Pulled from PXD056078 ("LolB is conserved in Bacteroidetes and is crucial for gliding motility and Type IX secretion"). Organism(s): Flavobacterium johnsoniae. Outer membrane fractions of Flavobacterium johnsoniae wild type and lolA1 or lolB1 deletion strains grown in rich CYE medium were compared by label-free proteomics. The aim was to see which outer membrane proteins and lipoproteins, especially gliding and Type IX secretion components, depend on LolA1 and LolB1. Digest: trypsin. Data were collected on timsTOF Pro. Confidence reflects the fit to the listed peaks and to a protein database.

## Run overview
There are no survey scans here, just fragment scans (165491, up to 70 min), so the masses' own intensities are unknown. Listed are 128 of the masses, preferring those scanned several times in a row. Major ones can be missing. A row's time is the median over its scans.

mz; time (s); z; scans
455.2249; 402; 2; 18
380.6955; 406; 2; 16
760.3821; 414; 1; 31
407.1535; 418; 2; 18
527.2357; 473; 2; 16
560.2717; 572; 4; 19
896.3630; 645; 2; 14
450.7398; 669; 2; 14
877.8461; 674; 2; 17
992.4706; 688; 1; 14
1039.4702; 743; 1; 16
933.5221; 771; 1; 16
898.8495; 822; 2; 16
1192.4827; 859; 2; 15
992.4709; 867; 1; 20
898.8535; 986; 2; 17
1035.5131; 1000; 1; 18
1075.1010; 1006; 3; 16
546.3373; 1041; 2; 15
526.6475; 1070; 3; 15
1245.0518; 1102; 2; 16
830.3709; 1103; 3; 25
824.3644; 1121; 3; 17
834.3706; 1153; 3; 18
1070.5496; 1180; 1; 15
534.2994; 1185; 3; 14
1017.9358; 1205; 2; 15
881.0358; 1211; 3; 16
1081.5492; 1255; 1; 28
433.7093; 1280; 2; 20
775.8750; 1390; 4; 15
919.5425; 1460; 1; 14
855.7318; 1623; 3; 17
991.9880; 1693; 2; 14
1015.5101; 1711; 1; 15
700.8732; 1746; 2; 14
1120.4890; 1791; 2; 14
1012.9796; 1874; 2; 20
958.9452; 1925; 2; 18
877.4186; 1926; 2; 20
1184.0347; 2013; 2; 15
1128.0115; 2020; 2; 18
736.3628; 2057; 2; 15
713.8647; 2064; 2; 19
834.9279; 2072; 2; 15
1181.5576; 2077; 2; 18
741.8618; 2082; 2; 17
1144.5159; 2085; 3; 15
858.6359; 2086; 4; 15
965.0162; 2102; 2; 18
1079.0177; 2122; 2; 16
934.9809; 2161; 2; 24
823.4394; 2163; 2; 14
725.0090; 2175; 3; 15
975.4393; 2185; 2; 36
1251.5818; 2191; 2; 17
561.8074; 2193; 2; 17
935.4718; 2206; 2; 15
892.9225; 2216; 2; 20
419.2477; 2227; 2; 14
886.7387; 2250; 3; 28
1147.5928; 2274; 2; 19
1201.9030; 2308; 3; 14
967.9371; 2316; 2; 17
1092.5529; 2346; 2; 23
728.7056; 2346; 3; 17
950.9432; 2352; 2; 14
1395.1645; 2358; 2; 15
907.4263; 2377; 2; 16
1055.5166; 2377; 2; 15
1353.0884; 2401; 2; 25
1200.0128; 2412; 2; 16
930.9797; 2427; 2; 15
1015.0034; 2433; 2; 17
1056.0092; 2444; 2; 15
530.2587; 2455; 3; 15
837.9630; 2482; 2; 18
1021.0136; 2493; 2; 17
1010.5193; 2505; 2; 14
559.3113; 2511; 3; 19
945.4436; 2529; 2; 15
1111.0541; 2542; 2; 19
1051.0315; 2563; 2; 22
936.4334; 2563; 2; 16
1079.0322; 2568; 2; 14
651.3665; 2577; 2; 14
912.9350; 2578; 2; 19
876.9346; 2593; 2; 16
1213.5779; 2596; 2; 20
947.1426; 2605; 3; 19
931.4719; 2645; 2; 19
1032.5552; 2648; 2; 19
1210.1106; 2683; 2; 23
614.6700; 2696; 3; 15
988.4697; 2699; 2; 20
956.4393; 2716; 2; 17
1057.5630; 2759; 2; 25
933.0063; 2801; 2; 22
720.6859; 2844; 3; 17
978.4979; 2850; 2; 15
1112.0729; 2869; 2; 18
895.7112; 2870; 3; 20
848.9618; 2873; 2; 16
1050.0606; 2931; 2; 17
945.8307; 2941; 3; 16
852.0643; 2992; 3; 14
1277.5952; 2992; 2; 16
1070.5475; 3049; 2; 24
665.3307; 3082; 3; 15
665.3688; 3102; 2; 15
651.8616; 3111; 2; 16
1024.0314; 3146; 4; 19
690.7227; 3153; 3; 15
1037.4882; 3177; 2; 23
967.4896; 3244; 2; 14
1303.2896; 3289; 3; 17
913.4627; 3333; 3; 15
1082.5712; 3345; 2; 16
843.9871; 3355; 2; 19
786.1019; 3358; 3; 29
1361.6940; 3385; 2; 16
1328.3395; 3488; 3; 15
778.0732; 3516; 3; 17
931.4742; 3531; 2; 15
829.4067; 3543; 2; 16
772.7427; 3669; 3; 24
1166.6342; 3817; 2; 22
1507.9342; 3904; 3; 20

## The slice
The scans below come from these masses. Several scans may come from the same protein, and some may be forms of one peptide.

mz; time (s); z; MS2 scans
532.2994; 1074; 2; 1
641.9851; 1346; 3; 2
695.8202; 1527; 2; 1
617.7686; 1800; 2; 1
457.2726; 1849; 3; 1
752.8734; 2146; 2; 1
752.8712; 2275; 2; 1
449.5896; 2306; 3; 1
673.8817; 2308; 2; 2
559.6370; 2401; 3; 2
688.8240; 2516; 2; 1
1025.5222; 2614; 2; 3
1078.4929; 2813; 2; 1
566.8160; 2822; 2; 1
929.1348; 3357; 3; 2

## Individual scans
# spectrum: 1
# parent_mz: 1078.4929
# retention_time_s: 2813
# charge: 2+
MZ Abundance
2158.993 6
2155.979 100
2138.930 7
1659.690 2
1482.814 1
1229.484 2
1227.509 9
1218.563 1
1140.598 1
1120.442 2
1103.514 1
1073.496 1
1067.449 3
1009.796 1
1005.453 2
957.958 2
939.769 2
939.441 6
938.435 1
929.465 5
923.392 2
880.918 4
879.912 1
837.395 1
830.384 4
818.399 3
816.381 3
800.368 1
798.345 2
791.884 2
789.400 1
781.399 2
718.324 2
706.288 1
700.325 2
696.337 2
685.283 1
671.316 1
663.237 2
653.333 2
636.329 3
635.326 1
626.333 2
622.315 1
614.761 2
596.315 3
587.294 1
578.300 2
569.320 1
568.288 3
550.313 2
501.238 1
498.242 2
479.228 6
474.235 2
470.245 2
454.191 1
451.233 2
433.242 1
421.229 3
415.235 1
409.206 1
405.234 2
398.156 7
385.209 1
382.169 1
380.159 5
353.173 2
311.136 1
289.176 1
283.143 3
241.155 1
First choice: FYSVVGYIC[Carbamidomethyl]ETDTFANNR, 99%
Source protein: Diaminopimelate decarboxylase (lysA, A5FHY9)
Explained peaks: 2155.979 p, 1227.509 y10, 479.228 b4-H2O, 929.465 b8, 380.159 b3-H2O, 830.384 y14²⁺, 596.315 b5, 816.381 b7, 283.143 a2, 578.300 b5-H2O, 474.235 y4, 653.333 b6, 938.435 y8, 635.326 b6-H2O, 311.136 b2, 879.912 y15²⁺, 837.395 y7, 1218.563 b10

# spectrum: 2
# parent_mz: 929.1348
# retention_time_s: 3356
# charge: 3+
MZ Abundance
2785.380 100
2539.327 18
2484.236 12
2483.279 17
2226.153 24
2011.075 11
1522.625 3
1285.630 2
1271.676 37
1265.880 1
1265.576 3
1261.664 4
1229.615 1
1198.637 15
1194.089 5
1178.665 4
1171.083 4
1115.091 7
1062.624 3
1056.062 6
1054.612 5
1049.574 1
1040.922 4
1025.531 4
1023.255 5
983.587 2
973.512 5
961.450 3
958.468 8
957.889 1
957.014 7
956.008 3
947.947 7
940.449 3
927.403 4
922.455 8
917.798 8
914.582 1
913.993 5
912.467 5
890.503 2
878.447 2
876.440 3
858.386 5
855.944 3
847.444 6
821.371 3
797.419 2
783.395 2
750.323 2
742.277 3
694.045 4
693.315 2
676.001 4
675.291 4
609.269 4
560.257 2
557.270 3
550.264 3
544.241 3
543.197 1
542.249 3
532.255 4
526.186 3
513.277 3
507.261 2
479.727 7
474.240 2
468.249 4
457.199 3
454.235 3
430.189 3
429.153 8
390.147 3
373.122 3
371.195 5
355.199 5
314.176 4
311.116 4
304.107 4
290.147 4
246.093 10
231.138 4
First choice: NMGSGLDTVSIQEVLLGLHAGYEPER, 90%
Source protein: Diaminopimelate decarboxylase (lysA, A5FHY9)
Explained peaks: 2226.153 y20, 2483.279 y23, 1198.637 y22²⁺, 246.093 b2, 429.153 b5-H2O, 479.727 y8²⁺, 1056.062 y19²⁺, 847.444 y15-NH3²⁺, 858.386 b9-NH3, 371.195 int IQE, 532.255 a6, 675.291 b7, 1261.664 y24-H2O²⁺, 390.147 b4, 373.122 b4-NH3, 542.249 b6-H2O, 956.008 y17²⁺, 855.944 y15²⁺, 821.371 y7, 940.449 y8-H2O, 783.395 y14-NH3²⁺, 560.257 b6, 693.315 y5

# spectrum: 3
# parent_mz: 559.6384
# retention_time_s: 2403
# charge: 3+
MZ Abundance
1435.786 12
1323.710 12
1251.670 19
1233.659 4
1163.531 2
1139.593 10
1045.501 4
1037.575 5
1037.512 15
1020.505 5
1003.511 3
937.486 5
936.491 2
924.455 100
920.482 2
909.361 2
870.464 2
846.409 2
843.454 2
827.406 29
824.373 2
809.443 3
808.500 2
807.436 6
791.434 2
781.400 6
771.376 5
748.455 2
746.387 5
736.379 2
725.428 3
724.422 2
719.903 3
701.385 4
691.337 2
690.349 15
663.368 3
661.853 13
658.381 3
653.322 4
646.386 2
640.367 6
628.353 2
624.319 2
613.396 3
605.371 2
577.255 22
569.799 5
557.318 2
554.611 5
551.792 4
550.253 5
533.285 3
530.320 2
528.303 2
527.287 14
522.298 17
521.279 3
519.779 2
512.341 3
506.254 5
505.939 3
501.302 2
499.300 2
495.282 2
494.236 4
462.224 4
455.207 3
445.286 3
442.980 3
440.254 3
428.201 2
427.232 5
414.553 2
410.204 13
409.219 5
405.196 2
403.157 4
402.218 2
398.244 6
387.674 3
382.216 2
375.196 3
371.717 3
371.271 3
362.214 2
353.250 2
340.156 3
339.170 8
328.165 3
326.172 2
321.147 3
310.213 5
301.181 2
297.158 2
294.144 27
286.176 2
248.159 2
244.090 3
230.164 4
First choice: RIQEITEGDILSFR, 99%
Source protein: Diaminopimelate decarboxylase (lysA, A5FHY9)
Explained peaks: 1251.670 b11-NH3, 522.298 y4, 1037.512 y9, 527.287 b4, 640.367 b5, 807.436 y7, 398.244 b3, 427.232 b7-NH3²⁺, 569.799 b10-NH3²⁺, 1020.505 y9-NH3, 409.219 y3, 362.214 b6-H2O²⁺, 936.491 y8, 870.464 b7

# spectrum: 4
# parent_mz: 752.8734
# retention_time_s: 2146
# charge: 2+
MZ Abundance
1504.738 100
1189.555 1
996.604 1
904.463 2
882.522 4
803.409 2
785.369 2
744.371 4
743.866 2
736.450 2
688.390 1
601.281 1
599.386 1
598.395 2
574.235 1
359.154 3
First choice: KDDIETDIEELGK, 90%
Source protein: Diaminopimelate decarboxylase (lysA, A5FHY9)
Explained peaks: 1504.738 p, 744.371 p-NH3²⁺, 359.154 b3, 743.866 p-H2O²⁺, 904.463 y8, 803.409 y7, 601.281 b5, 688.390 y6

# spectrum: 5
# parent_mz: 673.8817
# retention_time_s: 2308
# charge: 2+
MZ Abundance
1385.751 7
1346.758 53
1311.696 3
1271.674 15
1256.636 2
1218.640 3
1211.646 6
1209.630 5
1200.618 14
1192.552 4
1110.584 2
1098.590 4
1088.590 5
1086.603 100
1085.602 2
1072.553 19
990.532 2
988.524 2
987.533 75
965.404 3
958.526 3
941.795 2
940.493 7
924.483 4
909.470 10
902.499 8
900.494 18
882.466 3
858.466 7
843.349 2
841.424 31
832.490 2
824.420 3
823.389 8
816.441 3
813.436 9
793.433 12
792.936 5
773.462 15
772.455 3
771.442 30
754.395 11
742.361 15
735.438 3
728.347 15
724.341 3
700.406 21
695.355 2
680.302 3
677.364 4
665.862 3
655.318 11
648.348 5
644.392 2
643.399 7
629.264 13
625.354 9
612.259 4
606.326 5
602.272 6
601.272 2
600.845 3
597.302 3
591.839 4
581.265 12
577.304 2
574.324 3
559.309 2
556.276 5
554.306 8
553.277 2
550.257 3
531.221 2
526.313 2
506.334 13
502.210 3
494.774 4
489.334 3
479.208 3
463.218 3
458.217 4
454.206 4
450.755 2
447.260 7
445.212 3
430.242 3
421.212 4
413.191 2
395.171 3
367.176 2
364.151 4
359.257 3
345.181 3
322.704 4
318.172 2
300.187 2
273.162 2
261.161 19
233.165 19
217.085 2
First choice: FLVSEAGHFLVK, 99%
Source protein: Diaminopimelate decarboxylase (lysA, A5FHY9)
Explained peaks: 1086.603 y10, 987.533 y9, 841.424 b8, 771.442 y7, 700.406 y6, 261.161 b2, 233.165 a2, 900.494 y8, 1200.618 b11, 506.334 y4, 447.260 b4, 643.399 y5, 591.839 y11-NH3²⁺, 421.212 b8²⁺, 882.466 y8-H2O, 450.755 y8²⁺, 413.191 int AGHF

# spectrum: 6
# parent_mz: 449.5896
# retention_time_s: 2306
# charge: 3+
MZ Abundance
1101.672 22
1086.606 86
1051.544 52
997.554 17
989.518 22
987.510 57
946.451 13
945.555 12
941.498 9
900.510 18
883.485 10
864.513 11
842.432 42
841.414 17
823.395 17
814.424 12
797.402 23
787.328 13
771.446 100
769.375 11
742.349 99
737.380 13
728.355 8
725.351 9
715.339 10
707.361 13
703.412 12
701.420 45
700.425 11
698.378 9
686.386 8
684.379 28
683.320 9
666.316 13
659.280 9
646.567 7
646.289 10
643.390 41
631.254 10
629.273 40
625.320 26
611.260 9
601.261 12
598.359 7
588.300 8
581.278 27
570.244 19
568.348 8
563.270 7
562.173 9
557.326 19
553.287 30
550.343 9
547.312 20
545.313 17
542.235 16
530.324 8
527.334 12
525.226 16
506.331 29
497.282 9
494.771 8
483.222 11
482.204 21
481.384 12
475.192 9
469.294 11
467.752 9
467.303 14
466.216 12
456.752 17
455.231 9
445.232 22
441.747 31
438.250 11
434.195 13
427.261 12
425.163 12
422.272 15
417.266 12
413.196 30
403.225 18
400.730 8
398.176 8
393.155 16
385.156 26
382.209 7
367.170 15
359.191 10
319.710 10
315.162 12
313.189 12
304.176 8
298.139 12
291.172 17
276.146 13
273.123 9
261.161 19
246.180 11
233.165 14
Same neutral mass as scan 5, at another charge and at about the same time. The peaks in common include that scan's b2, b8, y4, y5, y7, y8 and y10.
First choice: FLVSEAGHFLVK, 99%
Source protein: Diaminopimelate decarboxylase (lysA, A5FHY9)
Explained peaks: 771.446 y7, 1086.606 y10, 987.510 y9, 643.390 y5, 441.747 y8-H2O²⁺, 506.331 y4, 261.161 b2, 900.510 y8, 823.395 b8-H2O, 841.414 b8, 233.165 a2, 246.180 y2, 700.425 y6, 497.282 int HFLV

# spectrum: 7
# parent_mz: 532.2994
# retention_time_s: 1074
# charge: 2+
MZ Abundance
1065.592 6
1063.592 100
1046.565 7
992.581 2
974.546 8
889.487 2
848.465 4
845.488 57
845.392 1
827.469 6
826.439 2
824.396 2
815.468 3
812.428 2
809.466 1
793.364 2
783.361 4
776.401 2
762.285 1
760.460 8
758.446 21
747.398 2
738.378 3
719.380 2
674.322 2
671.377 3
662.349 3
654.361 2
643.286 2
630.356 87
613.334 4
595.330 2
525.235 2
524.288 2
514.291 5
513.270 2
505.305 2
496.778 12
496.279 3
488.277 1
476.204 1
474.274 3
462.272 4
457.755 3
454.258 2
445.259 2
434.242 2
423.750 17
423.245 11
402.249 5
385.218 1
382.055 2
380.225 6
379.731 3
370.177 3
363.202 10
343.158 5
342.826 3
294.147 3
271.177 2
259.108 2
First choice: AFSKVENLR, 99%
Source protein: Diaminopimelate decarboxylase (lysA, A5FHY9)
Explained peaks: 1063.592 p, 630.356 y5, 845.488 y7, 758.446 y6, 496.778 y8²⁺, 423.245 y7²⁺, 363.202 int FSK, 974.546 y8-H2O, 827.469 y7-H2O, 402.249 y3, 462.272 int FSKV, 613.334 y5-NH3, 379.731 y6²⁺, 662.349 b6, 513.270 y4-H2O, 889.487 b8, 434.242 b4, 776.401 b7, 271.177 y2-NH3, 385.218 y3-NH3

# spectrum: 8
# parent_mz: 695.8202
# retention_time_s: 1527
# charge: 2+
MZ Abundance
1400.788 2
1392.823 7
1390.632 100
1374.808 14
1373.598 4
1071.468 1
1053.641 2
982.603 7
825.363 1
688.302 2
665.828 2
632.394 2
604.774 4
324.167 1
First choice: RFNAFC[Carbamidomethyl]AEYGR, 60% or anything else, 40%
Source protein: Diaminopimelate decarboxylase (lysA, A5FHY9), if the peptide is right
Explained peaks: 1390.632 p

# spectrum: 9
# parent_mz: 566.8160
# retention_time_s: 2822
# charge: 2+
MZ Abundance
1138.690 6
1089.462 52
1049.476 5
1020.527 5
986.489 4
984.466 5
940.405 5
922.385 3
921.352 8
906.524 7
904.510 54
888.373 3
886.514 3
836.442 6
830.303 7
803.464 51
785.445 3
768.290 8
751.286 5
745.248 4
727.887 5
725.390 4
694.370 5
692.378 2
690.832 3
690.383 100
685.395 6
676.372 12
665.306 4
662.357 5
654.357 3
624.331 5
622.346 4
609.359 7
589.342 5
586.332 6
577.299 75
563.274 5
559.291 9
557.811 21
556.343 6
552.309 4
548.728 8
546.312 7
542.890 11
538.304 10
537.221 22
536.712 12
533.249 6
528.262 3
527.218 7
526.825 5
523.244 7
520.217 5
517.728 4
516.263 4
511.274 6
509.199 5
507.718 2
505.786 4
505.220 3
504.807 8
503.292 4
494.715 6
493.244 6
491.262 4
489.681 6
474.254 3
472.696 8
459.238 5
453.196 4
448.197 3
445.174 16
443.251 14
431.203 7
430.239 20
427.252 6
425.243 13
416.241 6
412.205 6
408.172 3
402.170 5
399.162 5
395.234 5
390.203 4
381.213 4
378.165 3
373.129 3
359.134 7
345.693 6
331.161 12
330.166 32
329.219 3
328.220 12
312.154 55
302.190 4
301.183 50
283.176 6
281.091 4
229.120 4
First choice: DLTLIFEPGK, 99%
Source protein: Diaminopimelate decarboxylase (lysA, A5FHY9)
Explained peaks: 690.383 y6, 577.299 y5, 312.154 b3-H2O, 904.510 y8, 803.464 y7, 301.183 y3, 330.166 b3, 557.811 p-H2O²⁺, 443.251 b4, 425.243 b4-H2O, 559.291 y5-H2O, 685.395 b6-H2O, 345.693 y6²⁺, 556.343 b5, 283.176 y3-H2O, 390.203 int IFE, 229.120 b2, 785.445 y7-H2O, 886.514 y8-H2O

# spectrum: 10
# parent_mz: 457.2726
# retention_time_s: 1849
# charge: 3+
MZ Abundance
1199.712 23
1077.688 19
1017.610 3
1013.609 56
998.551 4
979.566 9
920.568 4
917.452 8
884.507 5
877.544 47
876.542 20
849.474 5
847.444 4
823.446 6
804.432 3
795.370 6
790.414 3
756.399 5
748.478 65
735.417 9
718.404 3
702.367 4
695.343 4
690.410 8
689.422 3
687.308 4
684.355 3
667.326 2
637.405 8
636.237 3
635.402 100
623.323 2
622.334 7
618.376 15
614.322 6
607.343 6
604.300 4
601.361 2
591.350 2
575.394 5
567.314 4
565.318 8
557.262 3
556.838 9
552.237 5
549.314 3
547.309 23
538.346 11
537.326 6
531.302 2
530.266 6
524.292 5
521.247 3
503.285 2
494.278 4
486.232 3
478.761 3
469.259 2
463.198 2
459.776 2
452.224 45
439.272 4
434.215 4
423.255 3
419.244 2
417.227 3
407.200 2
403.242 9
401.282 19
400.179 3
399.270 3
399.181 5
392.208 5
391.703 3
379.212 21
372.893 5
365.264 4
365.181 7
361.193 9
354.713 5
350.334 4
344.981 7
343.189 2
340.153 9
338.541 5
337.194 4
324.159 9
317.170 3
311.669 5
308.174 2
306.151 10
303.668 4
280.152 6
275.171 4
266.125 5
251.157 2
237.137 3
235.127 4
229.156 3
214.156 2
First choice: GISVHQIPHILR, 99%
Source protein: Diaminopimelate decarboxylase (lysA, A5FHY9)
Explained peaks: 635.402 y5, 748.478 y6, 1013.609 y8, 452.224 int SVHQ, 1199.712 y10, 379.212 int HQI, 876.542 y7, 401.282 y3, 618.376 y5-NH3, 538.346 y4, 556.838 y9²⁺, 735.417 b7, 622.334 b6, 266.125 int HQ, 311.669 b6²⁺, 494.278 b5, 237.137 int VH, 591.350 y10-H2O²⁺

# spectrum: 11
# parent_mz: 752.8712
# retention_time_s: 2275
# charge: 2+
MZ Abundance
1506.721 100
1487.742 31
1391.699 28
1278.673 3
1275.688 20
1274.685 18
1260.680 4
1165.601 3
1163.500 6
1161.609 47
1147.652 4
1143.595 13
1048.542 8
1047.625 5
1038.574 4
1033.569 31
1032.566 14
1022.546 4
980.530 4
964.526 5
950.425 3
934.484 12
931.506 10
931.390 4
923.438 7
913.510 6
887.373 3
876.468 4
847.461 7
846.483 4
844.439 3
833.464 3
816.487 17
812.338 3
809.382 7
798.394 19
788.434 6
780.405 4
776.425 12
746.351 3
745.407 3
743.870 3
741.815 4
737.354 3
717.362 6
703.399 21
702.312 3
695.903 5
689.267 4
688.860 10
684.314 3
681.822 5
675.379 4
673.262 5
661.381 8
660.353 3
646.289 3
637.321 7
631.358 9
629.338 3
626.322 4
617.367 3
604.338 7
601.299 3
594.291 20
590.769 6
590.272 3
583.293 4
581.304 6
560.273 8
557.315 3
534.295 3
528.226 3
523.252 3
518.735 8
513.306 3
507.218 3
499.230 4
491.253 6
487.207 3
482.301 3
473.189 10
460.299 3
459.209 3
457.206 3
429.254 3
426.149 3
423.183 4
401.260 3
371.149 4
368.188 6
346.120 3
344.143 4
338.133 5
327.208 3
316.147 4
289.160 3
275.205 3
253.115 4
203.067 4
First choice: DDIETDIEELGKK, 99%
Source protein: Diaminopimelate decarboxylase (lysA, A5FHY9)
Explained peaks: 1161.609 y10, 703.399 y6, 1275.688 y11+i, 1274.685 y11, 816.487 y7, 1032.566 y9, 1143.595 y10-H2O, 931.506 y8, 473.189 b4, 913.510 y8-H2O, 581.304 y10²⁺, 344.143 b3, 689.267 b6, 203.067 a2, 316.147 a3, 931.390 b8, 487.207 int DIEE, 743.870 p-H2O²⁺, 459.209 int DIET, 275.205 y2, 629.338 y11-NH3²⁺

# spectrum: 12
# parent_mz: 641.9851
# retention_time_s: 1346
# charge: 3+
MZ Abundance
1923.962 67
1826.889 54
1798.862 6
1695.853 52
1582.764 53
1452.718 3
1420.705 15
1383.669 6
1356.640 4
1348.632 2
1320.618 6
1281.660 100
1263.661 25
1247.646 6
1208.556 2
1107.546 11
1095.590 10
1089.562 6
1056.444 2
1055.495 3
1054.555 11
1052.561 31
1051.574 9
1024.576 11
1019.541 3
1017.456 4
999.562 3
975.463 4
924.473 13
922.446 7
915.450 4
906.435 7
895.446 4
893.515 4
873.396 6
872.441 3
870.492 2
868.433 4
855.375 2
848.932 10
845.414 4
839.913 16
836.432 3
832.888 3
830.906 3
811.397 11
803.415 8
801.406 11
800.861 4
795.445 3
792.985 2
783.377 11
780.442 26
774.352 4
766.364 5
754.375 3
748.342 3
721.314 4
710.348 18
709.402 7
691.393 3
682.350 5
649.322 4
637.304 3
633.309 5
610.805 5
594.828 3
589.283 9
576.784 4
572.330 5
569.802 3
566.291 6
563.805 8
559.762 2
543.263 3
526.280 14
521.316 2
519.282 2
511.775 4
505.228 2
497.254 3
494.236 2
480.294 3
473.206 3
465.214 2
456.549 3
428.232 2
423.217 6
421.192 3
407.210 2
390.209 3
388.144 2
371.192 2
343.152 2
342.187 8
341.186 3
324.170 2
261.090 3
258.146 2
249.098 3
First choice: unknown

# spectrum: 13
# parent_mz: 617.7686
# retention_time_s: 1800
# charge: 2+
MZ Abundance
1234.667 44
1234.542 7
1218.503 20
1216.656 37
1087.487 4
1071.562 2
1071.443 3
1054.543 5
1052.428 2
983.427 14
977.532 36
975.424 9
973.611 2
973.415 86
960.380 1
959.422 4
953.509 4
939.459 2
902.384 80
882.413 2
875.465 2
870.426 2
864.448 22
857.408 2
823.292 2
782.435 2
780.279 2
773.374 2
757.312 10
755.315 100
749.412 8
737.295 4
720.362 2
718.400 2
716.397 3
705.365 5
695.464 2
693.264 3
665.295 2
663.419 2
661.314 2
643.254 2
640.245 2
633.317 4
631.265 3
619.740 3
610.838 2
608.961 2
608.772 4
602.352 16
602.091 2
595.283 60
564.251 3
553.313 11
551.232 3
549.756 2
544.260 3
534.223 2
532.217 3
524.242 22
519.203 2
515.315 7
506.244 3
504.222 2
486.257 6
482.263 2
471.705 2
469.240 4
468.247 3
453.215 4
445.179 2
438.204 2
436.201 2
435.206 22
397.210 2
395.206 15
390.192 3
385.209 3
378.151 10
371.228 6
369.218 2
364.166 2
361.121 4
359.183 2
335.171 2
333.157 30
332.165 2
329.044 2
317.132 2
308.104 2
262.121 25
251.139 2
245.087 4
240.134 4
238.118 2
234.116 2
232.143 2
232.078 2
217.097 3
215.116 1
First choice: FNAFC[Carbamidomethyl]AEYGR, 99%
Source protein: Diaminopimelate decarboxylase (lysA, A5FHY9)
Explained peaks: 755.315 y6, 973.415 y8, 902.384 y7, 595.283 y5, 333.157 b3, 262.121 b2, 524.242 y4, 395.206 y3, 608.772 p-H2O²⁺, 361.121 int C[Carbamidomethyl]AE, 737.295 y6-H2O, 506.244 y4-H2O, 823.292 b7-NH3, 308.104 int FC[Carbamidomethyl], 640.245 b5, 232.143 y2, 215.116 y2-NH3
Probably mixed in: EKLDFSPASIK [z=2] - 371.228 b3, 486.257 b4, 602.352 y6, 720.362 b6, 864.448 y8, 977.532 y9

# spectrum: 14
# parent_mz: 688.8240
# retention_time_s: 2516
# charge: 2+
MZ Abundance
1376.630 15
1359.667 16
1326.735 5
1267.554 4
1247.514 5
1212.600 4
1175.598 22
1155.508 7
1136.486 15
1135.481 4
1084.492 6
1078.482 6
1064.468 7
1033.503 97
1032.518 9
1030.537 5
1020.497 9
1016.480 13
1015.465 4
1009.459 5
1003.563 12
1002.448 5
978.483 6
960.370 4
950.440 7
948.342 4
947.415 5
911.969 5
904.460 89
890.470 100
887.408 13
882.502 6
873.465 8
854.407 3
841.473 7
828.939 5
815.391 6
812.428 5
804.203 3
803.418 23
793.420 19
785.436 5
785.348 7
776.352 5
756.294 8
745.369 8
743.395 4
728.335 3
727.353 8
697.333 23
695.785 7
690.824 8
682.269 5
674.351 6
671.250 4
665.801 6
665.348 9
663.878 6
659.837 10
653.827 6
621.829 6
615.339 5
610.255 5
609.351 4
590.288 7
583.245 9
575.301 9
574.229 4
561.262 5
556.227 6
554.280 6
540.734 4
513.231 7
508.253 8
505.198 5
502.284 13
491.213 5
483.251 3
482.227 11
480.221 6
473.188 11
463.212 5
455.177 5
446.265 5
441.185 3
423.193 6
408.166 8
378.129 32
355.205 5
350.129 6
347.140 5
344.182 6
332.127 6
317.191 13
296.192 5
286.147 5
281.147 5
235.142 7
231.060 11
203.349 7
Compared with scan 11, the neutral mass is about 128.09 Da lighter. The peaks in common include that scan's b4. Shifted by that mass: scan 11's y6 to 575.301 (y5 here), y8 to 803.418 (y7 here), y9 to 904.460 (y8 here), y10 to 1033.503 (y9 here).
First choice: DDIETDIEELGK, 99%
Source protein: Diaminopimelate decarboxylase (lysA, A5FHY9)
Explained peaks: 1033.503 y9, 904.460 y8, 803.418 y7, 1016.480 y9-NH3, 473.188 b4, 231.060 b2, 575.301 y5, 508.253 y9-H2O²⁺, 1155.508 b10-H2O, 344.182 int IET, 556.227 b5-H2O, 446.265 y4, 455.177 b4-H2O, 574.229 b5, 671.250 b6-H2O

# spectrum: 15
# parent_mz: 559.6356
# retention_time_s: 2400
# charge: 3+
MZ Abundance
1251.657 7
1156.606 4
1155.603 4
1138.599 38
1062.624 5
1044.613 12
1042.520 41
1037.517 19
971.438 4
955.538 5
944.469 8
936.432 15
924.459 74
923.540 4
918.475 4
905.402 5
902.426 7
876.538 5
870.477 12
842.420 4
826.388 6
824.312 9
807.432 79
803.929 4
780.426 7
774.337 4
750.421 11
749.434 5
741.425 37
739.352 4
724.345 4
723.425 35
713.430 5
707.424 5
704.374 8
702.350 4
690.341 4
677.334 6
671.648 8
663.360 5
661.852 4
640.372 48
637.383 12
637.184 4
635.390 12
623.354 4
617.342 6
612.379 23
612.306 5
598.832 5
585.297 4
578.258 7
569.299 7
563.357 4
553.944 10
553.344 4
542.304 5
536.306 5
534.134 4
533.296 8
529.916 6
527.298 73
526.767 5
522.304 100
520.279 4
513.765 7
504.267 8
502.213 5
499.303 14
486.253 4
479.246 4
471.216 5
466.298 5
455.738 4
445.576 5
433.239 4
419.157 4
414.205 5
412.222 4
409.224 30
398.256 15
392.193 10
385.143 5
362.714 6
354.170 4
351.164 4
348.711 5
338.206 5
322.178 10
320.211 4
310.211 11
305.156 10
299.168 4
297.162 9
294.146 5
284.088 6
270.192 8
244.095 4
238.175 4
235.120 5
Same precursor as scan 3 and at about the same time. The peaks in common include scan 3's b4, b5, b7, y3, y4, y7 and y9.
First choice: RIQEITEGDILSFR, 99%
Source protein: Diaminopimelate decarboxylase (lysA, A5FHY9)
Explained peaks: 522.304 y4, 807.432 y7, 527.298 b4, 640.372 b5, 1042.520 b9, 741.425 b6, 723.425 b6-H2O, 409.224 y3, 1037.517 y9, 398.256 b3, 499.303 a4, 635.390 y5, 870.477 b7, 750.421 y6, 305.156 y2-NH3, 392.193 y3-NH3, 270.192 b2, 1251.657 b11-NH3, 569.299 b10-H2O²⁺, 713.430 a6, 455.738 b8-NH3²⁺, 623.354 b5-NH3, 1156.606 b10+i, 918.475 y8-H2O, 1155.603 b10

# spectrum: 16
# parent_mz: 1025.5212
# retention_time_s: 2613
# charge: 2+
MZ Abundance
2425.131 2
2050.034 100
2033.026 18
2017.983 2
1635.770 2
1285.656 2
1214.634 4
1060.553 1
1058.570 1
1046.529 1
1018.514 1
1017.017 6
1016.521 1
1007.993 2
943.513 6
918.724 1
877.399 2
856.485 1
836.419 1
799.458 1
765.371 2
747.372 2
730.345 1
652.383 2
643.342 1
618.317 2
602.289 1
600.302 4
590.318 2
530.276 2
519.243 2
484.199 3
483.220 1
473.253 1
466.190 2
First choice: QTTSTVFAGVDSGFNHLIR, 90%
Source protein: Diaminopimelate decarboxylase (lysA, A5FHY9)
Explained peaks: 2050.034 p, 1017.017 p-NH3²⁺, 943.513 y8, 600.302 b6-H2O, 1214.634 y11, 765.371 b7, 618.317 b6, 519.243 b5, 590.318 a6, 1285.656 y12, 747.372 b7-H2O, 652.383 y5, 1016.521 p-H2O²⁺, 856.485 y7, 799.458 y6, 643.342 y12²⁺, 836.419 b8

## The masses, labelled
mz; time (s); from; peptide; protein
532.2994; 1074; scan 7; AFSKVENLR; lysA
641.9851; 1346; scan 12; no label; -
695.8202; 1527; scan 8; RFNAFC[Carbamidomethyl]AEYGR (uncertain); lysA, if the peptide is right
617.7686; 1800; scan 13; FNAFC[Carbamidomethyl]AEYGR; lysA
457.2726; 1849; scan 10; GISVHQIPHILR; lysA
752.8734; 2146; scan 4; KDDIETDIEELGK; lysA
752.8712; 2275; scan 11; DDIETDIEELGKK; lysA
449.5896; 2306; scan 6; FLVSEAGHFLVK; lysA
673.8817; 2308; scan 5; FLVSEAGHFLVK; lysA
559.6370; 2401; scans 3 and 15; RIQEITEGDILSFR; lysA
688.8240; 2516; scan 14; DDIETDIEELGK; lysA
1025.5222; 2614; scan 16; QTTSTVFAGVDSGFNHLIR; lysA
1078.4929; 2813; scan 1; FYSVVGYIC[Carbamidomethyl]ETDTFANNR; lysA
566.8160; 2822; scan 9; DLTLIFEPGK; lysA
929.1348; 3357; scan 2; NMGSGLDTVSIQEVLLGLHAGYEPER; lysA

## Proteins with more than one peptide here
- Scans 1, 2, 3, 4, 5, 6, 7, 9, 10, 11, 13, 14, 15 and 16: 12 peptides of Diaminopimelate decarboxylase (lysA, A5FHY9). These scans cover residues 35-43, 62-87, 156-167, 225-238, 243-274, 280-298 and 320-351 of its 407 residues. Scan 8 may belong here too.